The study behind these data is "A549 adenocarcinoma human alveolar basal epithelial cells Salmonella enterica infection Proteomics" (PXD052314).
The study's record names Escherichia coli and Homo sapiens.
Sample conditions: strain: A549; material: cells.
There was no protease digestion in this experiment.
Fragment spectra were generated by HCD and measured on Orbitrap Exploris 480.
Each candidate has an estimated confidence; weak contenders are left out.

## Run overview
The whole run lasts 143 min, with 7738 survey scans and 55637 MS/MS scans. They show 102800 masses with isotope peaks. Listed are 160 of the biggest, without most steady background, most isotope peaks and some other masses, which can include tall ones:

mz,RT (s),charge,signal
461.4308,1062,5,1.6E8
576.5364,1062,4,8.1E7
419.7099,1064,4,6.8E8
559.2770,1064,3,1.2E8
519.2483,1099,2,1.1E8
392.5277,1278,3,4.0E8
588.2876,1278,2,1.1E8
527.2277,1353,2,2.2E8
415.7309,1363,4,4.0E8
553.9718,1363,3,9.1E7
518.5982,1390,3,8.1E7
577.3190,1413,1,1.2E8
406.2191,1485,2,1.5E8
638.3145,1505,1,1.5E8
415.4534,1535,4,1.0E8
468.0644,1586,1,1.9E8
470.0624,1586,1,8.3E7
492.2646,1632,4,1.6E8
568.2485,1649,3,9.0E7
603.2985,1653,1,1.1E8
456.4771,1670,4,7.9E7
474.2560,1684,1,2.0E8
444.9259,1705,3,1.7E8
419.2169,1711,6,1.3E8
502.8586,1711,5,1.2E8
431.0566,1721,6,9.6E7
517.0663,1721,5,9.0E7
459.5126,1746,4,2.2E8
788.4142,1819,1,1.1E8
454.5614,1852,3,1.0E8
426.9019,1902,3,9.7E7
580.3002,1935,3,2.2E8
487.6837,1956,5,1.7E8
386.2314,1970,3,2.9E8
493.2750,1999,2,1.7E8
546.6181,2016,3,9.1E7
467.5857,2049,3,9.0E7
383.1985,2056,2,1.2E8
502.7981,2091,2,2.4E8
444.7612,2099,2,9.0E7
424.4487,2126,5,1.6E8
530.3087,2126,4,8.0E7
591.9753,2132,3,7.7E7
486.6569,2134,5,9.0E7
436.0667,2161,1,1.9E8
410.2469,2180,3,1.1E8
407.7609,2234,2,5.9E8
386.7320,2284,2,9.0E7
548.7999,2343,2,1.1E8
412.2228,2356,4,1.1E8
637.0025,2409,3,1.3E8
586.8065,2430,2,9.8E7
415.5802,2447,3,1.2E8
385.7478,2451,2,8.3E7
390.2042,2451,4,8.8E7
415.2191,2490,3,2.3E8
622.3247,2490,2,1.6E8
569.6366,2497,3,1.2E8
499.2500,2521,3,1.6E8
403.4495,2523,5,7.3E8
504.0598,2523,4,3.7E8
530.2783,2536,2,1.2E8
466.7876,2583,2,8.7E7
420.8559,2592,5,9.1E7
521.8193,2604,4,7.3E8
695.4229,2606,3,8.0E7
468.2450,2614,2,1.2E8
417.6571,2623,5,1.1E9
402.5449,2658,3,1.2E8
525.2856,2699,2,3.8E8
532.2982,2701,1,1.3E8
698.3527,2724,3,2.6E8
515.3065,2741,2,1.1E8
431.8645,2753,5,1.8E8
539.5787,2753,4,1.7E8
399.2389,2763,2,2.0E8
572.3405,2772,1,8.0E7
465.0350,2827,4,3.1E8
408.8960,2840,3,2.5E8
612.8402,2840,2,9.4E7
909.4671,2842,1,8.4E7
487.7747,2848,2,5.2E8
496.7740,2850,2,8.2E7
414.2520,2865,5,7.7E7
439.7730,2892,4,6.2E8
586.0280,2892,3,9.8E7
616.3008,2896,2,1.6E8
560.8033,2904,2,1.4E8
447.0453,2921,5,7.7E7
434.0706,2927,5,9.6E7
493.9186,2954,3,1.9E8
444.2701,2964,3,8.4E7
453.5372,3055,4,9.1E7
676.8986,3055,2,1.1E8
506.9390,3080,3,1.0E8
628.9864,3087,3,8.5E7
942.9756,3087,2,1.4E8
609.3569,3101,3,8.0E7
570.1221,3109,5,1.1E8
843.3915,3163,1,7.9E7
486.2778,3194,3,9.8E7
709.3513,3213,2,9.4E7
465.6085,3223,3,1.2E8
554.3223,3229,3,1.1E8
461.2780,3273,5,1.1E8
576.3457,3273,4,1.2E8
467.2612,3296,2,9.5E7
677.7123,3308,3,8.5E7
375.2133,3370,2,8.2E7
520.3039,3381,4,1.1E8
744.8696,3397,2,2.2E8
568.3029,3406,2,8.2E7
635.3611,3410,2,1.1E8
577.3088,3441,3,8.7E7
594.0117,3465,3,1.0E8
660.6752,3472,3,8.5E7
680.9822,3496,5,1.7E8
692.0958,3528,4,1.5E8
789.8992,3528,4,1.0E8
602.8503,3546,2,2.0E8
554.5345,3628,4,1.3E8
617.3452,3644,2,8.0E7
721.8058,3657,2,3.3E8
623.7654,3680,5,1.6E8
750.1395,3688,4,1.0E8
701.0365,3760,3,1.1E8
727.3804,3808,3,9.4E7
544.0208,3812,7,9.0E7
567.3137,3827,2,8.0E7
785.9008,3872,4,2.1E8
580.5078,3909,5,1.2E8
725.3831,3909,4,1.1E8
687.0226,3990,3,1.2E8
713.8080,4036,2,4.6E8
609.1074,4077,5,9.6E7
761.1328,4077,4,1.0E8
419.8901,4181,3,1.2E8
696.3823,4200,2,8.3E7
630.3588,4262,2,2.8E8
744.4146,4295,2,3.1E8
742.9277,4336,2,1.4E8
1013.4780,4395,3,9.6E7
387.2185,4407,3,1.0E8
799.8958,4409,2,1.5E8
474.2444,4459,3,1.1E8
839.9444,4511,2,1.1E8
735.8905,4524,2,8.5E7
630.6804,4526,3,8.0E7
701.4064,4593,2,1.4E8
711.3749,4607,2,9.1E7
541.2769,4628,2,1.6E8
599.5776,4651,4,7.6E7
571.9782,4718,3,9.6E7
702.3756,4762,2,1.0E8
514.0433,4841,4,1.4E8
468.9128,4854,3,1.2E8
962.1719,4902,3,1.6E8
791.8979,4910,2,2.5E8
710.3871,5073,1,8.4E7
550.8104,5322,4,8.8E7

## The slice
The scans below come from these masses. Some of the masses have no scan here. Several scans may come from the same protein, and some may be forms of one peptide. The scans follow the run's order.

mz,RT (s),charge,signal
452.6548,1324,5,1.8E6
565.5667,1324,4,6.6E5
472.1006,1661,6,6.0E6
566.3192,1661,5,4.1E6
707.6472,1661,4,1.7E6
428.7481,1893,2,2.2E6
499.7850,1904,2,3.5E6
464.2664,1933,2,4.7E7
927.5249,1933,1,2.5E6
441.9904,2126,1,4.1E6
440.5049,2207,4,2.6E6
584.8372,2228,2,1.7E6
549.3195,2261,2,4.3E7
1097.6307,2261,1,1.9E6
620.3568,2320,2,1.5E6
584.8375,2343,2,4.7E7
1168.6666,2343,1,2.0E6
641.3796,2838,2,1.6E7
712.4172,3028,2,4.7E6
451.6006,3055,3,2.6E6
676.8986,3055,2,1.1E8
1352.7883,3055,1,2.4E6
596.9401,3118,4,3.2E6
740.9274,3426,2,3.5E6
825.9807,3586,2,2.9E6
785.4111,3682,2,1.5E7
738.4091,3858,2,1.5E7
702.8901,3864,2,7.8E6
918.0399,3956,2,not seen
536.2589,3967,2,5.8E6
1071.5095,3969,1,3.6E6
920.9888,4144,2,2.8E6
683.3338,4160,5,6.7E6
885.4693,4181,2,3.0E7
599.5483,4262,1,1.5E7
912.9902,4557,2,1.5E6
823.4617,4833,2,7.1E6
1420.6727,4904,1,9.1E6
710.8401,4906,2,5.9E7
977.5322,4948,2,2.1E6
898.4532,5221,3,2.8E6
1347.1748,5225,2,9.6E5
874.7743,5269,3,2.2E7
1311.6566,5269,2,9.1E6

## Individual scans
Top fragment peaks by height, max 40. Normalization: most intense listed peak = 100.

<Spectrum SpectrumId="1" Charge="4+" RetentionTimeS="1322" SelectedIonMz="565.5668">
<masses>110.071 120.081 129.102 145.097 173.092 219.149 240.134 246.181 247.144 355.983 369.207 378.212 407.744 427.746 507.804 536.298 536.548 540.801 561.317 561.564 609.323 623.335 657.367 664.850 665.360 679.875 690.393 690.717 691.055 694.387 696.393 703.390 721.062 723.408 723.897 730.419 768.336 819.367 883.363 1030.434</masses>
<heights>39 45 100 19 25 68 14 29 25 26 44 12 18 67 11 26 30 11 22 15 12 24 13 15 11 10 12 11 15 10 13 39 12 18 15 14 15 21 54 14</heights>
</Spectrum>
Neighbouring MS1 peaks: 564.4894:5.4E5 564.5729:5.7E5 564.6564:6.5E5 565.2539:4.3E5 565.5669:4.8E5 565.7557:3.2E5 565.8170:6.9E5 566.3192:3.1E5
Peak annotations:
246.181,y2 +KV
427.746,y7++
623.335,y10++ +LYD
679.875,y11++ +I
696.393,y17+++
173.092,b2 +AT
407.744,b7++
507.804,b9++ +SI
703.390,b12++ +LYD
694.387,b12-H2O++
145.097,a2
561.317,precursor-NH3++++
110.071,imm(H)
561.564,precursor-NH3++++ isotope
ID: ATEKKQKSILYDERSVHKV
Conf.: fairly confident
Runners-up: -

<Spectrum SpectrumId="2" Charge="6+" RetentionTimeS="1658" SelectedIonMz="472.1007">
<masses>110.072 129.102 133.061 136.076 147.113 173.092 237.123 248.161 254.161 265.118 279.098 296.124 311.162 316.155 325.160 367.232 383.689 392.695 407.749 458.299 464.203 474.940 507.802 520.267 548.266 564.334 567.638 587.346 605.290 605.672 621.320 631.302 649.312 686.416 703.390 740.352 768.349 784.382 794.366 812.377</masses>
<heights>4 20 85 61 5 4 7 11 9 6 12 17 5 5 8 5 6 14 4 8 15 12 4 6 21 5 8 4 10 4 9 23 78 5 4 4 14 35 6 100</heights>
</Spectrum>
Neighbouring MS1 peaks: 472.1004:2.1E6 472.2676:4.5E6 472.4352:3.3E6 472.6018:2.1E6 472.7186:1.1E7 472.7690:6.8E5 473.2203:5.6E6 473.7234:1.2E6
Relative to scan 1, the neutral mass is about 568.32 Da heavier. Recurring here: that scan's b2, b9++ and b12++.
Peak annotations:
147.113,y1 +K
248.161,y2 +T
458.299,y4 +PI
587.346,y5 +E
686.416,y6 +V
474.940,y12+++
567.638,y14+++ +YD
173.092,b2 +AT
507.802,b9++
703.390,b12++ +LYD
129.102,y1-H2O
110.072,imm(H)
136.076,imm(Y)
ID: ATEKKQKSILYDERSVHKVEPITK
Conf.: fairly confident
Runners-up: -

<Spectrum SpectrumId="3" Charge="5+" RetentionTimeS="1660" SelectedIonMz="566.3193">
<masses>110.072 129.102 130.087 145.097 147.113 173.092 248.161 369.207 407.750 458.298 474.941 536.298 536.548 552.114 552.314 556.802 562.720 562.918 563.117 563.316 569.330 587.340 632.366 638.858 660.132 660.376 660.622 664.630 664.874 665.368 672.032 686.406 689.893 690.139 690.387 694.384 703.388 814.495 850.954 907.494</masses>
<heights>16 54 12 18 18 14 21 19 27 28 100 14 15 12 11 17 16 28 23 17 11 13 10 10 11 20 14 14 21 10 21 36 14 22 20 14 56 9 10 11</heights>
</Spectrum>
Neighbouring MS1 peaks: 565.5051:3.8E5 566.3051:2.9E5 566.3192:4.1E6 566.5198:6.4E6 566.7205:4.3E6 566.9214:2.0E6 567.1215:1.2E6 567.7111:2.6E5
The same neutral mass as scan 2, in a different charge state and at about the same time. Shared peaks include scan 2's b2, b12++, y1, y2, y4, y5, y6 and y12+++.
Peak annotations:
147.113,y1 +K
248.161,y2 +T
458.298,y4 +PI
587.340,y5 +E
686.406,y6 +V
569.330,y10++
474.941,y12+++ +ER
850.954,y14++ +YD
907.494,y15++ +L
552.114,y23^5
173.092,b2 +AT
703.388,b12++
672.032,b17+++
129.102,y1-H2O
130.087,y1-NH3
694.384,b12-H2O++
145.097,a2
562.720,precursor-H2O^5
562.918,precursor-NH3^5
110.072,imm(H)
552.314,y23^5 isotope
563.117,precursor-NH3^5 isotope
563.316,precursor-NH3^5 2nd isotope
ID: ATEKKQKSILYDERSVHKVEPITK
Conf.: confident
Runners-up: -

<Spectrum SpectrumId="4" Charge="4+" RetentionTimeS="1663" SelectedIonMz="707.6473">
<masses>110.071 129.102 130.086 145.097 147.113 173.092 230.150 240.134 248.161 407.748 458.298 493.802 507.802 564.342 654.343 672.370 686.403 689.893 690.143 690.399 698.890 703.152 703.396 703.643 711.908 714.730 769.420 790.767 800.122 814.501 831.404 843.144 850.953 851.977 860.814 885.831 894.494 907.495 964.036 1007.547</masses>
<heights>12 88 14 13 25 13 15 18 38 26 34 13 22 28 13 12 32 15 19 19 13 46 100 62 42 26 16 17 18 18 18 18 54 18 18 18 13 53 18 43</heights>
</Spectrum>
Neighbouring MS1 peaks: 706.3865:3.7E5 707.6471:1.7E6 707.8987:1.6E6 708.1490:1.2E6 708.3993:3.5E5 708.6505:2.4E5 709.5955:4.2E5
Same neutral mass as scan 3, in a different charge state and at about the same time. The peaks in common include scan 3's b2, b12++, y1, y2, y4, y6, y14++ and y15++.
Peak annotations:
147.113,y1 +K
248.161,y2 +T
458.298,y4 +PI
686.403,y6 +VE
814.501,y7 +K
711.908,y12++
769.420,y13++ +D
850.953,y14++ +Y
907.495,y15++ +L
964.036,y16++ +I
800.122,y20+++
885.831,y22+++ +EK
689.893,y23++++ +T
173.092,b2 +AT
407.748,b7++
507.802,b9++ +SI
564.342,b10++ +L
703.396,b12++ +YD
1007.547,b17++
714.730,b18+++ +K
790.767,b20+++ +VE
860.814,b22+++ +PI
894.494,b23+++ +T
129.102,y1-H2O
130.086,y1-NH3
230.150,y2-H2O
145.097,a2
703.152,precursor-H2O++++
110.071,imm(H)
690.143,y23++++ isotope
690.399,y23++++ 2nd isotope
ID: ATEKKQKSILYDERSVHKVEPITK
Conf.: confident
Runners-up: -

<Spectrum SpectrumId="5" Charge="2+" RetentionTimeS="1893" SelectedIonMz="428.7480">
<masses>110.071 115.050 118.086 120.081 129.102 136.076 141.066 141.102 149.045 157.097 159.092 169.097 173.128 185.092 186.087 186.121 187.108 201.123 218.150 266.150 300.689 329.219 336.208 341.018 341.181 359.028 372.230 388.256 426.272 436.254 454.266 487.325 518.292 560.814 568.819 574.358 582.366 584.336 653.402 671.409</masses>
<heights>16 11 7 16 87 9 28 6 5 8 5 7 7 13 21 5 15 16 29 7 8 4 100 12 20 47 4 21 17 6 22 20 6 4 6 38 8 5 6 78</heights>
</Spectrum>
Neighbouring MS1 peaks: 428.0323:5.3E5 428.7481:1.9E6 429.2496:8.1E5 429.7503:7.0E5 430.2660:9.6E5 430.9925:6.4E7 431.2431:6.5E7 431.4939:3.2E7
Peak annotations:
218.150,y2 +KA
388.256,y4 +GI
487.325,y5 +V
574.358,y6 +S
671.409,y7 +P
336.208,y7++
115.050,b2 +GG
186.087,b3 +A
201.123,y2-NH3
653.402,y7-H2O
129.102,int. VG-CO
141.102,int. AP-CO
157.097,int. VG
169.097,int. AP
185.092,int. PS
187.108,int. SV
341.181,int. PSVG
454.266,int. PSVGI
582.366,int. PSVGIK
ID: GGAPSVGIKA
Conf.: confident
Runners-up: -

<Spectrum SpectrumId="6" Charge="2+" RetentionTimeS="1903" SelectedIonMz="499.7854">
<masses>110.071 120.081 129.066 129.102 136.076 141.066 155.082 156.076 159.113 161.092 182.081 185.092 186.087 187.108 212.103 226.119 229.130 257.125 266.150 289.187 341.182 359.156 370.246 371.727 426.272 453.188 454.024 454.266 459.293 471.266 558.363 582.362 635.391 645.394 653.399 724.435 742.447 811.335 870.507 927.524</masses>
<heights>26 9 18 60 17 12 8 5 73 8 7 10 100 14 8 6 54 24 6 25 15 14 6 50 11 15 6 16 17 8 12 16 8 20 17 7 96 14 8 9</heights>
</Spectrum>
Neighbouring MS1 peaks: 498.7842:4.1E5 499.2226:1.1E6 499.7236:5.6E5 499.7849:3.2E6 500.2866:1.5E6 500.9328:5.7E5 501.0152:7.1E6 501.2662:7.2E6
Peak annotations:
161.092,y2 +AA
289.187,y3 +K
459.293,y5 +GI
558.363,y6 +V
645.394,y7 +S
742.447,y8 +P
371.727,y8++
870.507,y10 +GA
927.524,y11 +G
129.066,b2 +AG
186.087,b3 +G
257.125,b4 +A
724.435,y8-H2O
229.130,a4
159.113,int. SV-CO
185.092,int. PS
187.108,int. SV
226.119,int. GAP
341.182,int. PSVG
370.246,int. GIKA
454.266,int. PSVGI
582.362,int. PSVGIK
ID: AGGAPSVGIKAA
Conf.: confident
Runners-up: -

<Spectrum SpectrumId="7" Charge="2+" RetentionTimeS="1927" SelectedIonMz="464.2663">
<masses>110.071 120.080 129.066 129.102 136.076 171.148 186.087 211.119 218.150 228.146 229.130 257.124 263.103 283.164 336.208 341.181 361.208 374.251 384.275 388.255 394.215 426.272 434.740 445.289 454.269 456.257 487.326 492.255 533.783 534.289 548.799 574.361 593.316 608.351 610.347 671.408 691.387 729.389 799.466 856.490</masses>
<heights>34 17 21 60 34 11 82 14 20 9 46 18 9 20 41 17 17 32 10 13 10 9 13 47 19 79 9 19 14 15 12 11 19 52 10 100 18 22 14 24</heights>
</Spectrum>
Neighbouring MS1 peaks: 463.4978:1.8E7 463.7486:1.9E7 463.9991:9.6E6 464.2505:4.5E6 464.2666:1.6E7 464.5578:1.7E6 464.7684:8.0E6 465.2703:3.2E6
Relative to scan 5, this peptide measures about 71.04 Da heavier. Recurring here: that scan's y2, y4, y5, y6, y7 and y7++. Moved by the same mass: scan 5's b2 to 186.087 (b3 here), b3 to 257.124 (b4 here).
Peak annotations:
218.150,y2 +KA
388.255,y4 +GI
487.326,y5 +V
574.361,y6 +S
671.408,y7 +P
336.208,y7++
799.466,y9 +GA
856.490,y10 +G
129.066,b2 +AG
186.087,b3 +G
257.124,b4 +A
229.130,a4
341.181,int. PSVG
454.269,int. PSVGI
ID: AGGAPSVGIKA
Conf.: confident
Runners-up: -
Probably mixed in: ARLDHKFDLM(+15.99)YAKRA/4 at m/z 463.50, with b2 228.146, y3 374.251, y4 445.289, b4 456.257, b5 593.316, y5 608.351

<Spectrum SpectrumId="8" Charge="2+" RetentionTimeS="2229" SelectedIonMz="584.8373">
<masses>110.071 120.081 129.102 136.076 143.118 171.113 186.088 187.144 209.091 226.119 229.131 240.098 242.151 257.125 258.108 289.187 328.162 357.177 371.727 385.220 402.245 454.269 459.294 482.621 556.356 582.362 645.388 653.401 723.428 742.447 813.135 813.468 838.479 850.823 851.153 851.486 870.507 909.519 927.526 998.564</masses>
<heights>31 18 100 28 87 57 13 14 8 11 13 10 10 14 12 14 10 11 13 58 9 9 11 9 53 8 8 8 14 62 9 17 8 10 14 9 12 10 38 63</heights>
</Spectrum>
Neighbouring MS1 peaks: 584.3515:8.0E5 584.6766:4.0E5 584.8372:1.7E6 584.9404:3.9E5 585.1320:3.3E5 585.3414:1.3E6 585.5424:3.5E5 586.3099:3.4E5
Compared with scan 6, this peptide measures about 170.10 Da heavier. The peaks in common include that scan's y3, y5, y7, y8, y8++, y10 and y11.
Peak annotations:
289.187,y3 +KAA
459.294,y5 +GI
645.388,y7 +SV
742.447,y8 +P
371.727,y8++
870.507,y10 +GA
927.526,y11 +G
998.564,y12 +A
171.113,b2 +AV
242.151,b3 +A
909.519,y11-H2O
143.118,a2
186.088,int. AGG
226.119,int. GAP
257.125,int. AGGA
454.269,int. PSVGI
582.362,int. PSVGIK
ID: AVAGGAPSVGIKAA
Conf.: confident
Runners-up: -

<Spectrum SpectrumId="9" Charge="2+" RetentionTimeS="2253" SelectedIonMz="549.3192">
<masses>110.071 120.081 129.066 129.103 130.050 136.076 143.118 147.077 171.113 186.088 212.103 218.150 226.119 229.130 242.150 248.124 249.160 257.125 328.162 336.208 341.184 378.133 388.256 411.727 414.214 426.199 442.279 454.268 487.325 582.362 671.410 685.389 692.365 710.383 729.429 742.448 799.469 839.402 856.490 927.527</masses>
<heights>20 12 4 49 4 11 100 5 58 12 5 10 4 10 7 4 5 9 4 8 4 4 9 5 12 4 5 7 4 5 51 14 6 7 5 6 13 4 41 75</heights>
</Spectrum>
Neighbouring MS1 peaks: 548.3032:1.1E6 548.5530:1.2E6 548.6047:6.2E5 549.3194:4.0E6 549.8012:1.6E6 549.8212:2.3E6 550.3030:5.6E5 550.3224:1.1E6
Against scan 8, the neutral mass is about 71.04 Da lighter. Recurring here: scan 8's b2 and b3. Shifted by that mass, divided by the ion's charge: scan 8's y3 to 218.150 (y2 here), y5 to 388.256 (y4 here), y8 to 671.410 (y7 here), y8++ to 336.208 (y7++ here), y10 to 799.469 (y9 here).
Peak annotations:
218.150,y2 +KA
388.256,y4 +GI
487.325,y5 +V
671.410,y7 +PS
336.208,y7++
742.448,y8 +A
799.469,y9 +G
856.490,y10 +G
927.527,y11 +A
171.113,b2 +AV
242.150,b3 +A
710.383,b9
143.118,a2
129.066,int. AG
186.088,int. AGG
226.119,int. GAP
257.125,int. AGGA
341.184,int. PSVG
454.268,int. PSVGI
582.362,int. PSVGIK
ID: AVAGGAPSVGIKA
Conf.: confident
Runners-up: -

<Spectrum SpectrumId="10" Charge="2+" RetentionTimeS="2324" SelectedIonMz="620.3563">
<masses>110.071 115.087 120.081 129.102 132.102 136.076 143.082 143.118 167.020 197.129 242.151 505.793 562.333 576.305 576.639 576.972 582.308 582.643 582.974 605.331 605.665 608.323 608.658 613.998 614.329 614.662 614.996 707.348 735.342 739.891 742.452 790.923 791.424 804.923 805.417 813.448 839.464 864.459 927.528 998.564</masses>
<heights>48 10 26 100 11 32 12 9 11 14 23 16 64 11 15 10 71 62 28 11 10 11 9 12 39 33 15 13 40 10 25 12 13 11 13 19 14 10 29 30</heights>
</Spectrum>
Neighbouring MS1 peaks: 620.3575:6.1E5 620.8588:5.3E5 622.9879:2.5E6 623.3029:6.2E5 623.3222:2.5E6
Against scan 8, the neutral mass is about 71.04 Da heavier. The peaks in common include scan 8's y8, y11 and y12. Shifted by that mass: scan 8's b2 to 242.151 (b3 here).
Peak annotations:
742.452,y8
927.528,y11 +GGA
998.564,y12 +A
143.082,b2 +AA
242.151,b3 +V
115.087,a2
ID: AAVAGGAPSVGIKAA
Conf.: fairly confident
Runners-up: -

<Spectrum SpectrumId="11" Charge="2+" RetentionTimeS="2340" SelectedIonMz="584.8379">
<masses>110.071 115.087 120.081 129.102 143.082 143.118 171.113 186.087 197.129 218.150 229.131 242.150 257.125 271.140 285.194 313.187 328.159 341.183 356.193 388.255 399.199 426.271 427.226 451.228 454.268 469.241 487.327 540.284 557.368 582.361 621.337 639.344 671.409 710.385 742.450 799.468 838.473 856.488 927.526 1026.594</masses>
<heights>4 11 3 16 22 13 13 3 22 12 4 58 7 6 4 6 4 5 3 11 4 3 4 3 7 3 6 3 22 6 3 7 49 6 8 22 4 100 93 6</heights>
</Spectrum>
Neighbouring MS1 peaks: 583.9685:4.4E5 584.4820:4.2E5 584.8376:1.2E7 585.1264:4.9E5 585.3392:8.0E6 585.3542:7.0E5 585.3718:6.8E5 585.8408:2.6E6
Against scan 10, this peptide measures about 71.04 Da lighter. The peaks in common include that scan's b2 and b3. Moved by the same mass: that scan's y8 to 671.409 (y7 here), y11 to 856.488 (y10 here), y12 to 927.526 (y11 here).
Peak annotations:
218.150,y2 +KA
388.255,y4 +GI
487.327,y5 +V
671.409,y7 +PS
742.450,y8 +A
799.468,y9 +G
856.488,y10 +G
927.526,y11 +A
1026.594,y12 +V
143.082,b2 +AA
242.150,b3 +V
313.187,b4 +A
427.226,b6 +GG
838.473,y10-H2O
115.087,a2
285.194,a4
143.118,int. AV-CO
171.113,int. AV
186.087,int. AGG
257.125,int. AGGA
341.183,int. PSVG
454.268,int. PSVGI
582.361,int. PSVGIK
ID: AAVAGGAPSVGIKA
Conf.: confident
Runners-up: -

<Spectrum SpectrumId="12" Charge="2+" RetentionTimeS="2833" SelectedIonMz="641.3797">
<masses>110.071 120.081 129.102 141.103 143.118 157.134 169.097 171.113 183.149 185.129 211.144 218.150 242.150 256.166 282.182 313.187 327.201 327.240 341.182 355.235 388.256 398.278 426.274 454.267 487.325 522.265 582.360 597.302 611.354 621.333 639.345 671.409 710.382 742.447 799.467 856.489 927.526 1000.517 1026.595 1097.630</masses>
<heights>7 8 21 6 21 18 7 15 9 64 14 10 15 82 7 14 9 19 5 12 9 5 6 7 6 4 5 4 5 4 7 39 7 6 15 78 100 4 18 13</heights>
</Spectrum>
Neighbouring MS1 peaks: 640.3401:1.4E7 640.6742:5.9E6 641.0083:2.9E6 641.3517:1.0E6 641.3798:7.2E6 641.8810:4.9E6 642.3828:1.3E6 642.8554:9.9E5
Against scan 11, the neutral mass is about 113.08 Da heavier. Shared peaks include that scan's y4, y5, y7, y8, y9, y10, y11 and y12. Moved by the same mass: that scan's b2 to 256.166 (b3 here), b3 to 355.235 (b4 here), b4 to 426.274 (b5 here).
Peak annotations:
218.150,y2 +KA
388.256,y4 +GI
487.325,y5 +V
671.409,y7 +PS
742.447,y8 +A
799.467,y9 +G
856.489,y10 +G
927.526,y11 +A
1026.595,y12 +V
1097.630,y13 +A
185.129,b2 +LA
256.166,b3 +A
355.235,b4 +V
426.274,b5 +A
611.354,b8 +GGA
327.201,y7-H2O++
157.134,a2
327.240,a4
398.278,a5
141.103,int. AP-CO
143.118,int. AV-CO
169.097,int. AP
171.113,int. AV
242.150,int. AAV
313.187,int. AAVA
341.182,int. PSVG
454.267,int. PSVGI
582.360,int. PSVGIK
ID: LAAVAGGAPSVGIKA
Conf.: confident
Runners-up: -

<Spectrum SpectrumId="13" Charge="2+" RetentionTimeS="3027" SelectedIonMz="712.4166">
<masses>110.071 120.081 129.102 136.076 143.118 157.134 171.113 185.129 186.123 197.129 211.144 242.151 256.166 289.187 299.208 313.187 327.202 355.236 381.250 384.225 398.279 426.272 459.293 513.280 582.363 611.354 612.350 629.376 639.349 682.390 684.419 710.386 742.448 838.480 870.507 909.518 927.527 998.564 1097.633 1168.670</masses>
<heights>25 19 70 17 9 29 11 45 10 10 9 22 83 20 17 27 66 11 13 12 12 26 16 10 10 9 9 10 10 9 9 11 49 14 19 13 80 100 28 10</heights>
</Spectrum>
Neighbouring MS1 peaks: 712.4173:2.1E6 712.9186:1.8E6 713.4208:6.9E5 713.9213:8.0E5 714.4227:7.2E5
Compared with scan 12, this peptide measures about 142.07 Da heavier. Moved by the same mass: that scan's b2 to 327.202 (b4 here), y10 to 998.564 (y12 here), y12 to 1168.670 (y14 here).
Peak annotations:
289.187,y3 +KAA
459.293,y5 +GI
742.448,y8 +PSV
870.507,y10 +GA
927.527,y11 +G
998.564,y12 +A
1097.633,y13 +V
1168.670,y14 +A
185.129,b2 +AL
256.166,b3 +A
327.202,b4 +A
426.272,b5 +V
611.354,b8 +AGG
682.390,b9 +A
909.518,y11-H2O
157.134,a2
299.208,a4
398.279,a5
143.118,int. AV-CO
171.113,int. AV
242.151,int. AAV
313.187,int. AAVA
355.236,int. LAAV
582.363,int. PSVGIK
ID: ALAAVAGGAPSVGIKAA
Conf.: confident
Runners-up: -

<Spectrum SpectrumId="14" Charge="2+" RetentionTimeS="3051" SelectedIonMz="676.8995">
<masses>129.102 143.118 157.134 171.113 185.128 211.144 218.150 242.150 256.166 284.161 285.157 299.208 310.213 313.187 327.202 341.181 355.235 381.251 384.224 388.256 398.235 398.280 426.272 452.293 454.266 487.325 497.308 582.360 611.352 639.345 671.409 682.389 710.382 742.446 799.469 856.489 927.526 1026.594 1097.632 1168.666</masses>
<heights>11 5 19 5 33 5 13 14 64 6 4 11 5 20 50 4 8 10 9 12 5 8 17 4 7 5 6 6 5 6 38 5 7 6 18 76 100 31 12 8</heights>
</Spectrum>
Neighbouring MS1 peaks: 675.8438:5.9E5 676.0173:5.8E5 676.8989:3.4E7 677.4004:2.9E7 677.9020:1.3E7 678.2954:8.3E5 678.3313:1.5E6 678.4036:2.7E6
Against scan 13, the neutral mass is about 71.03 Da lighter. Recurring here: scan 13's b2, b3, b4, b5, b8 and b9. Shifted by that mass: scan 13's y3 to 218.150 (y2 here), y5 to 388.256 (y4 here), y8 to 671.409 (y7 here), y10 to 799.469 (y9 here), y11 to 856.489 (y10 here).
Peak annotations:
218.150,y2 +KA
388.256,y4 +GI
487.325,y5 +V
671.409,y7 +PS
742.446,y8 +A
799.469,y9 +G
856.489,y10 +G
927.526,y11 +A
1026.594,y12 +V
1097.632,y13 +A
1168.666,y14 +A
185.128,b2 +AL
256.166,b3 +A
327.202,b4 +A
426.272,b5 +V
497.308,b6 +A
611.352,b8 +GG
682.389,b9 +A
157.134,a2
299.208,a4
143.118,int. AV-CO
171.113,int. AV
242.150,int. AAV
284.161,int. PSV
285.157,int. VAGG
313.187,int. AAVA
341.181,int. PSVG
355.235,int. LAAV
454.266,int. PSVGI
582.360,int. PSVGIK
ID: ALAAVAGGAPSVGIKA
Conf.: confident
Runners-up: -

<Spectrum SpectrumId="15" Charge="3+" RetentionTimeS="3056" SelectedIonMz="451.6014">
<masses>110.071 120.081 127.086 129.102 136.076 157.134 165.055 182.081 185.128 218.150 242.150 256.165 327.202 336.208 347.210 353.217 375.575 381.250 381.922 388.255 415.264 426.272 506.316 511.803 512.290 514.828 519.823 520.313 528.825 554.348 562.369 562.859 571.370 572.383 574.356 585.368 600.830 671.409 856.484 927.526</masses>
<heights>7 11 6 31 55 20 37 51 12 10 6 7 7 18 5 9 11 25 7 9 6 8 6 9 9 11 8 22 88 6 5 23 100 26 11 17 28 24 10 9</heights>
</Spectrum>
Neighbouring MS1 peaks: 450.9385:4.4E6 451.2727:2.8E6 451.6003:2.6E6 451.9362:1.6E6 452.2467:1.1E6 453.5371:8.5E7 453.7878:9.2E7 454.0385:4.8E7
The same neutral mass as scan 14, at another charge and at about the same time. Shared peaks include scan 14's b3, b4, b5, y2, y4, y7, y10 and y11.
Peak annotations:
218.150,y2 +KA
388.255,y4 +GI
574.356,y6 +SV
671.409,y7 +P
336.208,y7++
856.484,y10 +GGA
927.526,y11 +A
185.128,b2 +AL
256.165,b3 +A
327.202,b4 +A
426.272,b5 +V
157.134,a2
ID: ALAAVAGGAPSVGIKA
Conf.: confident
Runners-up: -

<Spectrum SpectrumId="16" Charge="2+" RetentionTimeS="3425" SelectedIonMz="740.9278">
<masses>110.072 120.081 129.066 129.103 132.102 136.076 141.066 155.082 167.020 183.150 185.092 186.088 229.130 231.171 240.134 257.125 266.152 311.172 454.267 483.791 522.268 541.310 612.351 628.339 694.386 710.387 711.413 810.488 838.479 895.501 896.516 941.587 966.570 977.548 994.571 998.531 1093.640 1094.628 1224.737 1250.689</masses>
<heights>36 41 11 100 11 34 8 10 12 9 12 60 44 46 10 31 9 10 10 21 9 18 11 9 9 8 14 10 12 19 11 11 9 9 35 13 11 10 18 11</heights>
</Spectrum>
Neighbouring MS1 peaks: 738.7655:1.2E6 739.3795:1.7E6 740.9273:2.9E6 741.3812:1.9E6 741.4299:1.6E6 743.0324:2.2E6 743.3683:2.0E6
Relative to scan 6, this peptide measures about 482.28 Da heavier. Shared peaks include scan 6's b2, b3 and b4. Shifted by that mass: scan 6's y5 to 941.587 (y10 here), y8 to 1224.737 (y13 here).
Peak annotations:
132.102,y1 +L
231.171,y2 +V
941.587,y10
1224.737,y13 +PSV
129.066,b2 +AG
186.088,b3 +G
257.125,b4 +A
710.387,b9
838.479,b10 +K
1250.689,b15
522.268,b7-H2O
229.130,a4
810.488,a10
454.267,int. PSVGI
ID: AGGAPSVGIKAANGVVL
Conf.: confident
Runners-up: -

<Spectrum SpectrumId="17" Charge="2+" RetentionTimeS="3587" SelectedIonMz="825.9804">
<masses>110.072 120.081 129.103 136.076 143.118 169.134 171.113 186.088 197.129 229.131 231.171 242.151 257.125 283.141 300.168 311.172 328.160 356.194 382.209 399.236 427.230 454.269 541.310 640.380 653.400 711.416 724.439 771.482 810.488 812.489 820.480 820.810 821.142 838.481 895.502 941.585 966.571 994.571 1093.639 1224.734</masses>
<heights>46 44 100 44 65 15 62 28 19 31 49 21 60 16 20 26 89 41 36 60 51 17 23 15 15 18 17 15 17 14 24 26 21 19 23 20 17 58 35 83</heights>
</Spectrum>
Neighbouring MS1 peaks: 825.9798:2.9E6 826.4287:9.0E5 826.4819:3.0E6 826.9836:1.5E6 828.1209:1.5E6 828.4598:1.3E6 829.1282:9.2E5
Against scan 16, this peptide measures about 170.11 Da heavier. Shared peaks include that scan's y2, y10 and y13. Shifted by that mass: scan 16's b3 to 356.194 (b5 here), b4 to 427.230 (b6 here).
Peak annotations:
231.171,y2 +VL
771.482,y8
941.585,y10 +GI
1224.734,y13 +PSV
171.113,b2 +AV
242.151,b3 +A
356.194,b5 +GG
427.230,b6 +A
143.118,a2
399.236,a6
186.088,int. AGG
257.125,int. AAN
283.141,int. GGAP
454.269,int. PSVGI
ID: AVAGGAPSVGIKAANGVVL
Conf.: fairly confident
Runners-up: -

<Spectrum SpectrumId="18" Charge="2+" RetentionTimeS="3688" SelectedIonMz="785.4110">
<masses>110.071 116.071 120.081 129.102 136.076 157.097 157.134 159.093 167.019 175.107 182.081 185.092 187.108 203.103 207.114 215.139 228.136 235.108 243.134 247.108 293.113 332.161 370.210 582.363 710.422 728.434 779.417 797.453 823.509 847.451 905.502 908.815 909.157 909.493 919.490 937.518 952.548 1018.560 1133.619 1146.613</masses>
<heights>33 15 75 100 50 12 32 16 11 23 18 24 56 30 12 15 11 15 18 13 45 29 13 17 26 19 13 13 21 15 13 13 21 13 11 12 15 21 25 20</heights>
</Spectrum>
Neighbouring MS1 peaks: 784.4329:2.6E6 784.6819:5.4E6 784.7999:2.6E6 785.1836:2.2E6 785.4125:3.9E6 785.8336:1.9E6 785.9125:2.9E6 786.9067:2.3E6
Peak annotations:
182.081,y1 +Y
1133.619,y10
203.103,b2 +TT
919.490,b9
1018.560,b10 +V
1146.613,b11 +Q
293.113,y2-H2O
185.092,b2-H2O
332.161,b3-H2O
175.107,a2
370.210,int. PSGK
582.363,int. PSGKLV
120.081,imm(F)
136.076,imm(Y)
ID: TTFSPSGKLVQIEY
Conf.: fairly confident
Runners-up: -

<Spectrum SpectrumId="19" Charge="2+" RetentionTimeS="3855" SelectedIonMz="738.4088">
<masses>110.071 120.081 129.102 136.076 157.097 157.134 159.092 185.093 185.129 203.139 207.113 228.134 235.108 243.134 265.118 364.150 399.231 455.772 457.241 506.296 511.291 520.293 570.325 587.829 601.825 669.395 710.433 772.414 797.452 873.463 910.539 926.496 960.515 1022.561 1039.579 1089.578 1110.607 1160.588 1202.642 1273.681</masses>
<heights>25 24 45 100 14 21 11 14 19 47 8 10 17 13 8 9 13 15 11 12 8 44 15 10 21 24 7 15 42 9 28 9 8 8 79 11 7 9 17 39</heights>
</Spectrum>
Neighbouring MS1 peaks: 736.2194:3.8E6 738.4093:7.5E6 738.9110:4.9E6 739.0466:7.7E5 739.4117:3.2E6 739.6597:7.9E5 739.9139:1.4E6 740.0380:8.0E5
Peak annotations:
203.139,y2 +LA
185.093,b2 +SP
457.241,b5 +SGK
570.325,b6 +L
669.395,b7 +V
797.452,b8 +Q
399.231,b8++
910.539,b9 +I
455.772,b9++
1039.579,b10 +E
520.293,b10++
1202.642,b11 +Y
601.825,b11++
1273.681,b12 +A
185.129,y2-H2O
1022.561,b10-NH3
511.291,b10-H2O++
157.097,a2
207.113,int. YA-CO
228.134,int. VQ
235.108,int. YA
243.134,int. IE
364.150,int. EYA
136.076,imm(Y)
ID: SPSGKLVQIEYALA
Conf.: confident
Runners-up: -

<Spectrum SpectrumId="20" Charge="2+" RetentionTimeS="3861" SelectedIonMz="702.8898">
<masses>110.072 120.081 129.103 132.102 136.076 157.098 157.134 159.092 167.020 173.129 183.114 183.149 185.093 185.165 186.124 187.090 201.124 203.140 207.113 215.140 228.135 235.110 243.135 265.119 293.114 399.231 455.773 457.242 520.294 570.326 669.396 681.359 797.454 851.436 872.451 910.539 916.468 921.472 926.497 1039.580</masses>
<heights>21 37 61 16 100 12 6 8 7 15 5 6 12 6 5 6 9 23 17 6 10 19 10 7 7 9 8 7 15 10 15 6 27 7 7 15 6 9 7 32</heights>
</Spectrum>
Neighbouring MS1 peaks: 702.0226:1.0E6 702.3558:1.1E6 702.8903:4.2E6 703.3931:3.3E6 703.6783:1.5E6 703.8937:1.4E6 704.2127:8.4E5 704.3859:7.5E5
Against scan 19, this peptide measures about 71.04 Da lighter. The peaks in common include scan 19's b6, b7, b8, b8++, b9, b9++, b10 and b10++. Moved by the same mass: that scan's y2 to 132.102 (y1 here).
Peak annotations:
132.102,y1 +L
203.140,y2 +A
185.093,b2 +SP
457.242,b5 +SGK
570.326,b6 +L
669.396,b7 +V
797.454,b8 +Q
399.231,b8++
910.539,b9 +I
455.773,b9++
1039.580,b10 +E
520.294,b10++
157.098,a2
186.124,int. GK
207.113,int. YA-CO
215.140,int. IE-CO
228.135,int. VQ
235.110,int. YA
243.135,int. IE
265.119,int. EY-CO
293.114,int. EY
136.076,imm(Y)
ID: SPSGKLVQIEYAL
Conf.: confident
Runners-up: -

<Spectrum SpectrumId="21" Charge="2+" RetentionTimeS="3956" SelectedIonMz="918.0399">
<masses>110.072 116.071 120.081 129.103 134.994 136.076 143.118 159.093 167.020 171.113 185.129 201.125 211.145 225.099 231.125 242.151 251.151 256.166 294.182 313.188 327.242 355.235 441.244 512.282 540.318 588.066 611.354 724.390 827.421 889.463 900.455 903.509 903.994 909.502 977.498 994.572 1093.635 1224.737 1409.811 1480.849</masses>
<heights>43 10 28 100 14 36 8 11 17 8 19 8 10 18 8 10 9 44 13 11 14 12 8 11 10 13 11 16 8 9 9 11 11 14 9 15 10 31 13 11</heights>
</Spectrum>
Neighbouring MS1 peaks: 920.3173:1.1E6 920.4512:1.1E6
Against scan 17, this peptide measures about 184.12 Da heavier. The peaks in common include scan 17's y13. Moved by the same mass: scan 17's b2 to 355.235 (b4 here), b5 to 540.318 (b7 here), b6 to 611.354 (b8 here).
Peak annotations:
1224.737,y13
1409.811,y16 +GGA
1480.849,y17 +A
185.129,b2 +LA
256.166,b3 +A
355.235,b4 +V
540.318,b7 +AGG
611.354,b8 +A
327.242,a4
242.151,int. AAV
313.188,int. AAVA
ID: LAAVAGGAPSVGIKAANGVVL
Conf.: fairly confident
Runners-up: -

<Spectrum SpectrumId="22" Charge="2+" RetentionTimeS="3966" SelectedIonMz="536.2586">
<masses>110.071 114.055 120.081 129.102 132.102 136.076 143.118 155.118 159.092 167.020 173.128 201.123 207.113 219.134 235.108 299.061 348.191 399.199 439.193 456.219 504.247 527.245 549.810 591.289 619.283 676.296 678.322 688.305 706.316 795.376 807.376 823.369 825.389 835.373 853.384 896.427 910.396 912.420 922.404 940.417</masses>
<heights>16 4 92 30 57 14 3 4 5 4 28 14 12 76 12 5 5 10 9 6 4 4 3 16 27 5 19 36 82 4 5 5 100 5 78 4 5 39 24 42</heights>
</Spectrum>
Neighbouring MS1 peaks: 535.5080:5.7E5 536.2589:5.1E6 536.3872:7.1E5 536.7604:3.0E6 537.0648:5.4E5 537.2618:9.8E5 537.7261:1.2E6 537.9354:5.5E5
Peak annotations:
132.102,y1 +L
219.134,y2 +S
114.055,b1 +(+42.01)-A
399.199,b3 +ER
456.219,b4 +G
619.283,b5 +Y
706.316,b6 +S
853.384,b7 +F
940.417,b8 +S
201.123,y2-H2O
348.191,y3-H2O
439.193,b4-NH3
688.305,b6-H2O
835.373,b7-H2O
922.404,b8-H2O
591.289,a5
678.322,a6
825.389,a7
912.420,a8
207.113,int. SF-CO
235.108,int. SF
120.081,imm(F)
136.076,imm(Y)
ID: (+42.01)-AERGYSFSL
Conf.: confident
Runners-up: -

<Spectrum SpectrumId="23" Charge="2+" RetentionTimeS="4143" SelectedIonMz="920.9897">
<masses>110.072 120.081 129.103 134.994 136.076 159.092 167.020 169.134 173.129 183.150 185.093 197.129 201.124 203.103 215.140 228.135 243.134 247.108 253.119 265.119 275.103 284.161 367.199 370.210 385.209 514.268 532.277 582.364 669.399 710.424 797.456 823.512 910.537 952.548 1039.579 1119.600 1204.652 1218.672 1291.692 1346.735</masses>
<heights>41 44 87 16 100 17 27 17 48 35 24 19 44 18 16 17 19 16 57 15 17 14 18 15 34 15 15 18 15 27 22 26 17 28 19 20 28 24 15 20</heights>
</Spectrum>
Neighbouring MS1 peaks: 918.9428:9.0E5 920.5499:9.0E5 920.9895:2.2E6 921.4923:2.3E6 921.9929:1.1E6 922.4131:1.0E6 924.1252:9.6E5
Peak annotations:
253.119,y2 +YA
1204.652,y11
1291.692,y12 +S
201.124,b2 +SL
1119.600,b11
1218.672,b12 +V
1346.735,b13 +Q
284.161,b3-H2O
385.209,b4-H2O
532.277,b5-H2O
173.129,a2
185.093,int. SP
197.129,int. LT-H2O
203.103,int. TT
215.140,int. LT
228.135,int. VQ
243.134,int. IE
370.210,int. PSGK
582.364,int. PSGKLV
120.081,imm(F)
136.076,imm(Y)
ID: SLTTFSPSGKLVQIEYA
Conf.: fairly confident
Runners-up: -

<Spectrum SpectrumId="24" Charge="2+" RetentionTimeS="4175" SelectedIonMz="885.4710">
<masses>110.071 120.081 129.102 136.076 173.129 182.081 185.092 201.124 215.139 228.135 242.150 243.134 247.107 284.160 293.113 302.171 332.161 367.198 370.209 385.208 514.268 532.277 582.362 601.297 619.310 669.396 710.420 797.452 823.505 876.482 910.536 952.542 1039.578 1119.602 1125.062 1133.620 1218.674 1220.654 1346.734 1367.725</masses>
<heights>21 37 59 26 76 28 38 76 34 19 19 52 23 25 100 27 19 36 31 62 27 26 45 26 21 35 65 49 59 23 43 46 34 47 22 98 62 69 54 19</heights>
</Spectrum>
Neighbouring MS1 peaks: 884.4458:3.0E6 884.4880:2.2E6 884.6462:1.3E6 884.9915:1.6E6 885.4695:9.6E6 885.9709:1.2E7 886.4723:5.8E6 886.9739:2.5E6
Against scan 23, this peptide measures about 71.04 Da lighter. The peaks in common include that scan's b2, b11, b12 and b13. Moved by the same mass: that scan's y2 to 182.081 (y1 here), y11 to 1133.620 (y10 here), y12 to 1220.654 (y11 here).
Peak annotations:
182.081,y1 +Y
1133.620,y10
1220.654,y11 +S
1367.725,y12 +F
201.124,b2 +SL
302.171,b3 +T
1119.602,b11
1218.674,b12 +V
1346.734,b13 +Q
293.113,y2-H2O
284.160,b3-H2O
385.208,b4-H2O
532.277,b5-H2O
619.310,b6-H2O
173.129,a2
185.092,int. SP
215.139,int. LT
228.135,int. VQ
242.150,int. QI
243.134,int. IE
332.161,int. FSP
370.209,int. PSGK
582.362,int. PSGKLV
120.081,imm(F)
136.076,imm(Y)
ID: SLTTFSPSGKLVQIEY
Conf.: confident
Runners-up: -

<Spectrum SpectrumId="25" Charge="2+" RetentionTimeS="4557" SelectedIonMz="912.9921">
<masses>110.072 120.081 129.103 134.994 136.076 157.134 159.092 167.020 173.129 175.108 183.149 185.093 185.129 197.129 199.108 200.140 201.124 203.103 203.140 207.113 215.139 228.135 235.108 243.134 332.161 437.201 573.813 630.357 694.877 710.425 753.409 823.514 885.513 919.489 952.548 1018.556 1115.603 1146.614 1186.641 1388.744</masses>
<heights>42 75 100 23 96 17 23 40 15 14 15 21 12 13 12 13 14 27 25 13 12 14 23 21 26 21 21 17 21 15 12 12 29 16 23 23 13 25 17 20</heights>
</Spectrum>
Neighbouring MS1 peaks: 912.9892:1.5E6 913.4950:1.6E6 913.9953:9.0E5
Relative to scan 18, the neutral mass is about 255.16 Da heavier. Shared peaks include scan 18's b2, b9, b10 and b11.
Peak annotations:
203.140,y2 +LA
203.103,b2 +TT
437.201,b4 +FS
919.489,b9
1018.556,b10 +V
1146.614,b11 +Q
573.813,b11++
630.357,b12++ +I
1388.744,b13 +E
694.877,b13++
185.129,y2-H2O
185.093,b2-H2O
332.161,b3-H2O
175.108,a2
200.140,int. VQ-CO
207.113,int. FS-CO
215.139,int. IE-CO
228.135,int. VQ
235.108,int. FS
243.134,int. IE
120.081,imm(F)
136.076,imm(Y)
ID: TTFSPSGKLVQIEYALA
Conf.: confident
Runners-up: -

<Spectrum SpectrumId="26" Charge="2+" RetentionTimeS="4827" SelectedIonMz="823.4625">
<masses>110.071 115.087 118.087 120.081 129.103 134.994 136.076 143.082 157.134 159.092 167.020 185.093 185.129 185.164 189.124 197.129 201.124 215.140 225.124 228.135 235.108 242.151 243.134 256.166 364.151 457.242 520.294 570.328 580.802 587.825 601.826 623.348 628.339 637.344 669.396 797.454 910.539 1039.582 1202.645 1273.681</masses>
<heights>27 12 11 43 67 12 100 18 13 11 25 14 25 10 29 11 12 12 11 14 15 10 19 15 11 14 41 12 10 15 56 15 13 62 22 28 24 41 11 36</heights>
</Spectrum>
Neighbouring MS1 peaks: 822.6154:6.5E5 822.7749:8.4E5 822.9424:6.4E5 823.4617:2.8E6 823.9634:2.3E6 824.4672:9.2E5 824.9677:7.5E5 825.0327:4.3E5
Compared with scan 19, this peptide measures about 170.11 Da heavier. Recurring here: scan 19's b7, b8, b9, b10, b10++, b11, b11++ and b12.
Peak annotations:
118.087,y1 +V
189.124,y2 +A
185.093,b2 +SP
457.242,b5 +SGK
570.328,b6 +L
669.396,b7 +V
797.454,b8 +Q
910.539,b9 +I
1039.582,b10 +E
520.294,b10++
1202.645,b11 +Y
601.826,b11++
1273.681,b12 +A
637.344,b12++
242.151,y3-H2O
628.339,b12-H2O++
115.087,int. AA-CO
143.082,int. AA
157.134,int. AL-CO
185.129,int. AL
215.140,int. IE-CO
225.124,int. IE-H2O
228.135,int. VQ
235.108,int. YA
243.134,int. IE
256.166,int. ALA
364.151,int. EYA
136.076,imm(Y)
ID: SPSGKLVQIEYALAAV
Conf.: confident
Runners-up: -

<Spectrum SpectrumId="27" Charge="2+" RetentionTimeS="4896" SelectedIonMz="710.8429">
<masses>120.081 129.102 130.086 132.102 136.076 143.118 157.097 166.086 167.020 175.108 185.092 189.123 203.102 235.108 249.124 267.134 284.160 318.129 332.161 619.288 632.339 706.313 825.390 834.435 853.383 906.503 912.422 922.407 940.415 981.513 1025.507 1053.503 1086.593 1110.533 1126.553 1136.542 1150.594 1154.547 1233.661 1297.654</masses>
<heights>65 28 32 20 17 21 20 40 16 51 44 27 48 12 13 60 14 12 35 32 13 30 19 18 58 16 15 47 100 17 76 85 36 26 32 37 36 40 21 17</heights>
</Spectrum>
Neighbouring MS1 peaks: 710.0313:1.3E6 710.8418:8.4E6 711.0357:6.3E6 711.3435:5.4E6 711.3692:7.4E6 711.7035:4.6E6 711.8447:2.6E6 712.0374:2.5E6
Against scan 22, this peptide measures about 349.17 Da heavier. The peaks in common include that scan's b5, b6, b7 and b8.
Peak annotations:
166.086,y1 +F
267.134,y2 +T
619.288,b5
706.313,b6 +S
853.383,b7 +F
940.415,b8 +S
1053.503,b9 +L
1154.547,b10 +T
249.124,y2-H2O
922.407,b8-H2O
1136.542,b10-H2O
825.390,a7
912.422,a8
1025.507,a9
1126.553,a10
235.108,int. SF
120.081,imm(F)
136.076,imm(Y)
ID: (+42.01)-AERGYSFSLTTF
Conf.: confident
Runners-up: -
Probably mixed in: TTDFQKIFPM(+15.99)GDRLYIGL/3 at m/z 711.04, with y1 132.102, y2 189.123, b2 203.102, b3 318.129, b7 834.435, y8 906.503, y10 1150.594, y11 1297.654

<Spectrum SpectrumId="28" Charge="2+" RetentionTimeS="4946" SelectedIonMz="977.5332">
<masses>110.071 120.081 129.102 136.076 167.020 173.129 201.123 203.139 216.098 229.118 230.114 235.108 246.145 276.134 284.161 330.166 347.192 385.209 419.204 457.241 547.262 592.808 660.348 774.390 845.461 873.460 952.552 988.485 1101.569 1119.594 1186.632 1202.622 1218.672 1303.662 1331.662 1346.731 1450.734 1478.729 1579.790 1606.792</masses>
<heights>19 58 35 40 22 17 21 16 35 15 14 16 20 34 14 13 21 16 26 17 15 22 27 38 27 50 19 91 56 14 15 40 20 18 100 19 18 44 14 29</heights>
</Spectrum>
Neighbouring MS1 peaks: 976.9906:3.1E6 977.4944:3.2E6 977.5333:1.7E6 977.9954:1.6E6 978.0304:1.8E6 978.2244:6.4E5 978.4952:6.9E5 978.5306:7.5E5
Relative to scan 23, the neutral mass is about 113.09 Da heavier. The peaks in common include scan 23's b2, b11, b12 and b13.
Peak annotations:
203.139,y2 +AL
201.123,b2 +SL
1119.594,b11
1218.672,b12 +V
1346.731,b13 +Q
284.161,b3-H2O
385.209,b4-H2O
173.129,a2
120.081,imm(F)
136.076,imm(Y)
ID: SLTTFSPSGKLVQIEYAL
Conf.: fairly confident
Runners-up: -
Probably mixed in: RFDGALNVDLTEFQTNL/2 at m/z 976.99, with y2 246.145, y3 347.192, b3 419.204, b5 547.262, b6 660.348, b7 774.390, b8 873.460, b9 988.485, b10 1101.569, b11 1202.622, b12 1331.662, b13 1478.729, b14 1606.792

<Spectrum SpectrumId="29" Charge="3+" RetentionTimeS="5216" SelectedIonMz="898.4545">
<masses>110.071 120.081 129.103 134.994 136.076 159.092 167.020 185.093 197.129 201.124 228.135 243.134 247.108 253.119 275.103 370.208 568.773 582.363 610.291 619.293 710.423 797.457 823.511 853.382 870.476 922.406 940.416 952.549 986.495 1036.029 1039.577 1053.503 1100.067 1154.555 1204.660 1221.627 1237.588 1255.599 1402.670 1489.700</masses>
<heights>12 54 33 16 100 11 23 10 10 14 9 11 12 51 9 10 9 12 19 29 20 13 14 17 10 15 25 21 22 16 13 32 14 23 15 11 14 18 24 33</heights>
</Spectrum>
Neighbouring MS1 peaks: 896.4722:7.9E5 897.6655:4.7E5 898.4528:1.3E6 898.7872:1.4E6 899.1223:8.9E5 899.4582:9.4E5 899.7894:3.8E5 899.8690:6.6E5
Relative to scan 27, this peptide measures about 1272.67 Da heavier. The peaks in common include scan 27's b5, b7, b8, b9 and b10.
Peak annotations:
253.119,y2 +YA
1204.660,y11
619.293,b5
853.382,b7 +SF
940.416,b8 +S
1053.503,b9 +L
1154.555,b10 +T
1255.599,b11 +T
1402.670,b12 +F
1489.700,b13 +S
986.495,b18++
1036.029,b19++ +V
1100.067,b20++ +Q
922.406,b8-H2O
568.773,b10-H2O++
1237.588,b11-H2O
185.093,int. SP
201.124,int. SL
228.135,int. VQ
243.134,int. IE
370.208,int. PSGK
582.363,int. PSGKLV
120.081,imm(F)
136.076,imm(Y)
ID: (+42.01)-AERGYSFSLTTFSPSGKLVQIEYA
Conf.: confident
Runners-up: -

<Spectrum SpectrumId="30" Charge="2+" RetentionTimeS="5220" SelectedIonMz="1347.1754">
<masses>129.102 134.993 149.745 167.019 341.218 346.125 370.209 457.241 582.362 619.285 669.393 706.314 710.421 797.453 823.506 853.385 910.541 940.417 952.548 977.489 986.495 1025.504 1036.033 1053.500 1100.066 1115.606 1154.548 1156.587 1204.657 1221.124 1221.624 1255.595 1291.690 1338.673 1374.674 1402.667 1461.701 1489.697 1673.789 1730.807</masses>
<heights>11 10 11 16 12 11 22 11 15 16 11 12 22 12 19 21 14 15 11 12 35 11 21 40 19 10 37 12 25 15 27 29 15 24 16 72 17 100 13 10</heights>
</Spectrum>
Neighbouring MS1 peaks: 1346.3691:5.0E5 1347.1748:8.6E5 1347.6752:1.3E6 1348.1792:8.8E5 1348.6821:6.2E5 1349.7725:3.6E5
Same neutral mass as scan 29, at another charge and at about the same time. The peaks in common include that scan's b10, b11, b12, b13, b18++, b19++, b20++ and y11.
Peak annotations:
1204.657,y11
1291.690,y12 +S
619.285,b5
706.314,b6 +S
853.385,b7 +F
940.417,b8 +S
1053.500,b9 +L
1154.548,b10 +T
1255.595,b11 +T
1402.667,b12 +F
1489.697,b13 +S
1673.789,b15 +PS
1730.807,b16 +G
986.495,b18++ +KL
1036.033,b19++ +V
1100.066,b20++ +Q
1221.124,b22++ +IE
977.489,b18-H2O++
1025.504,a9
1374.674,a12
1461.701,a13
1338.673,precursor-NH3++
341.218,int. LVQ
370.209,int. PSGK
582.362,int. PSGKLV
1221.624,b22++ isotope
ID: (+42.01)-AERGYSFSLTTFSPSGKLVQIEYA
Conf.: confident
Runners-up: -

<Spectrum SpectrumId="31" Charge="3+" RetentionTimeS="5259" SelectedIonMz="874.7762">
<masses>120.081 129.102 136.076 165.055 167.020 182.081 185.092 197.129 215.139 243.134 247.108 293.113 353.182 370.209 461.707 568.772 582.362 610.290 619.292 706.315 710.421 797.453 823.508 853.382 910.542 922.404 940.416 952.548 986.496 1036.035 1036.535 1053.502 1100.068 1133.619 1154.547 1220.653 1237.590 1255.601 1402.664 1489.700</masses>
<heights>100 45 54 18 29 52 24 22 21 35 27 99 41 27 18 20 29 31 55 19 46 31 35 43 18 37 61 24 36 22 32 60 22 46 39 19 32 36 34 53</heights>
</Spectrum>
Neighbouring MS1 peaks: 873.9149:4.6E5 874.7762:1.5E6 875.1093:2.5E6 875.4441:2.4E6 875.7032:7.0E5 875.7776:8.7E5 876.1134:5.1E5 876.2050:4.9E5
Relative to scan 30, the neutral mass is about 71.03 Da lighter. Shared peaks include that scan's b9, b10, b11, b12, b13, b18++, b19++ and b20++. Moved by the same mass: scan 30's y11 to 1133.619 (y10 here), y12 to 1220.653 (y11 here).
Peak annotations:
182.081,y1 +Y
1133.619,y10
1220.653,y11 +S
619.292,b5
706.315,b6 +S
853.382,b7 +F
940.416,b8 +S
1053.502,b9 +L
1154.547,b10 +T
1255.601,b11 +T
1402.664,b12 +F
1489.700,b13 +S
986.496,b18++
1036.035,b19++ +V
1100.068,b20++ +Q
293.113,y2-H2O
922.404,b8-H2O
461.707,b8-H2O++
568.772,b10-H2O++
1237.590,b11-H2O
185.092,int. SP
197.129,int. LT-H2O
215.139,int. LT
243.134,int. IE
370.209,int. PSGK
582.362,int. PSGKLV
120.081,imm(F)
136.076,imm(Y)
1036.535,b19++ isotope
ID: (+42.01)-AERGYSFSLTTFSPSGKLVQIEY
Conf.: confident
Runners-up: -

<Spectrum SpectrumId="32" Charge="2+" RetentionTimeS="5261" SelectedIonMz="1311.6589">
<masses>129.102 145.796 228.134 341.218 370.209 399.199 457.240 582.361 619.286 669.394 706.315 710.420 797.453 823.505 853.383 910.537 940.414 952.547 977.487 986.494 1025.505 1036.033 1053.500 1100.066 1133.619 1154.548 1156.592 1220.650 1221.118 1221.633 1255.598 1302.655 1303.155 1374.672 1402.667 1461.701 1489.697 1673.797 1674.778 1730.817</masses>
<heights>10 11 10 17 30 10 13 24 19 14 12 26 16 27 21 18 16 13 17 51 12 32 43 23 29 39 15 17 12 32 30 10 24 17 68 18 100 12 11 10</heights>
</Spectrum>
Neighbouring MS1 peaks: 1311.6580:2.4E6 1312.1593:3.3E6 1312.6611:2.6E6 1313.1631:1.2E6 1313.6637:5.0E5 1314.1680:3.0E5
Same neutral mass as scan 31, at another charge and at about the same time. Recurring here: scan 31's b11, b12, b13, b18++, b19++, b20++, y10 and y11.
Peak annotations:
1133.619,y10
1220.650,y11 +S
399.199,b3 +(+42.01)-AER
619.286,b5 +GY
706.315,b6 +S
853.383,b7 +F
940.414,b8 +S
1053.500,b9 +L
1154.548,b10 +T
1255.598,b11 +T
1402.667,b12 +F
1489.697,b13 +S
1673.797,b15 +PS
1730.817,b16 +G
986.494,b18++ +KL
1036.033,b19++ +V
1100.066,b20++ +Q
1156.592,b21++ +I
1221.118,b22++ +E
977.487,b18-H2O++
1025.505,a9
1374.672,a12
1461.701,a13
1302.655,precursor-H2O++
1303.155,precursor-NH3++
228.134,int. VQ
341.218,int. LVQ
370.209,int. PSGK
582.361,int. PSGKLV
ID: (+42.01)-AERGYSFSLTTFSPSGKLVQIEY
Conf.: confident
Runners-up: -

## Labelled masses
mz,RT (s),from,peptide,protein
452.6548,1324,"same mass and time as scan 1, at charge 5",ATEKKQKSILYDERSVHKV,PSMA2
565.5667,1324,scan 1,ATEKKQKSILYDERSVHKV,PSMA2
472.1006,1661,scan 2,ATEKKQKSILYDERSVHKVEPITK,PSMA2
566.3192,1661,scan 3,ATEKKQKSILYDERSVHKVEPITK,PSMA2
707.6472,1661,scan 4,ATEKKQKSILYDERSVHKVEPITK,PSMA2
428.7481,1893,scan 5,GGAPSVGIKA,PSMA2
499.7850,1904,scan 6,AGGAPSVGIKAA,PSMA2
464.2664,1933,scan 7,AGGAPSVGIKA,PSMA2
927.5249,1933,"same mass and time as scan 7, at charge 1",AGGAPSVGIKA,PSMA2
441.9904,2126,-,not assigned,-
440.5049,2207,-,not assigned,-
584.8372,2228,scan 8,AVAGGAPSVGIKAA,PSMA2
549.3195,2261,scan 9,AVAGGAPSVGIKA,PSMA2
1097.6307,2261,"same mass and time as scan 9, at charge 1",AVAGGAPSVGIKA,PSMA2
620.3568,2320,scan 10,AAVAGGAPSVGIKAA,PSMA2
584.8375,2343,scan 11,AAVAGGAPSVGIKA,PSMA2
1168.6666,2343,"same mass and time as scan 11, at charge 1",AAVAGGAPSVGIKA,PSMA2
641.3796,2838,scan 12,LAAVAGGAPSVGIKA,PSMA2
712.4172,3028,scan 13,ALAAVAGGAPSVGIKAA,PSMA2
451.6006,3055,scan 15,ALAAVAGGAPSVGIKA,PSMA2
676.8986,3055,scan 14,ALAAVAGGAPSVGIKA,PSMA2
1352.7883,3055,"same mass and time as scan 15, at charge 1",ALAAVAGGAPSVGIKA,PSMA2
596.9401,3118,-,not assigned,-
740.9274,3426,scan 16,AGGAPSVGIKAANGVVL,PSMA2
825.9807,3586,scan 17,AVAGGAPSVGIKAANGVVL,PSMA2
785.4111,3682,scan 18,TTFSPSGKLVQIEY,PSMA2
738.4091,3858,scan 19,SPSGKLVQIEYALA,PSMA2
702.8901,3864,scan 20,SPSGKLVQIEYAL,PSMA2
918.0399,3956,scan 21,LAAVAGGAPSVGIKAANGVVL,PSMA2
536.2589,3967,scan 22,(+42.01)-AERGYSFSL,PSMA2
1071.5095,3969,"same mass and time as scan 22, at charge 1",(+42.01)-AERGYSFSL,PSMA2
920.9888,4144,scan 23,SLTTFSPSGKLVQIEYA,PSMA2
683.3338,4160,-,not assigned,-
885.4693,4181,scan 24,SLTTFSPSGKLVQIEY,PSMA2
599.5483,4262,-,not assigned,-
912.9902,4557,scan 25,TTFSPSGKLVQIEYALA,PSMA2
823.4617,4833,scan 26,SPSGKLVQIEYALAAV,PSMA2
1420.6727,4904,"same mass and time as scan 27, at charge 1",(+42.01)-AERGYSFSLTTF,PSMA2
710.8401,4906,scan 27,(+42.01)-AERGYSFSLTTF,PSMA2
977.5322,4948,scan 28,SLTTFSPSGKLVQIEYAL,PSMA2
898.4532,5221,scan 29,(+42.01)-AERGYSFSLTTFSPSGKLVQIEYA,PSMA2
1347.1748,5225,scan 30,(+42.01)-AERGYSFSLTTFSPSGKLVQIEYA,PSMA2
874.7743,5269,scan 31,(+42.01)-AERGYSFSLTTFSPSGKLVQIEY,PSMA2
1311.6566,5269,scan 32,(+42.01)-AERGYSFSLTTFSPSGKLVQIEY,PSMA2

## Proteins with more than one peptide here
- Scans 1, 2, 3, 4, 5, 6, 7, 8, 9, 10, 11, 12, 13, 14, 15, 16, 17, 18, 19, 20, 21, 22, 23, 24, 25, 26, 27, 28, 29, 30, 31 and 32: 27 peptides of Proteasome subunit alpha type-2 (PSMA2, P25787). These scans cover residues 2-70 of its 234 residues.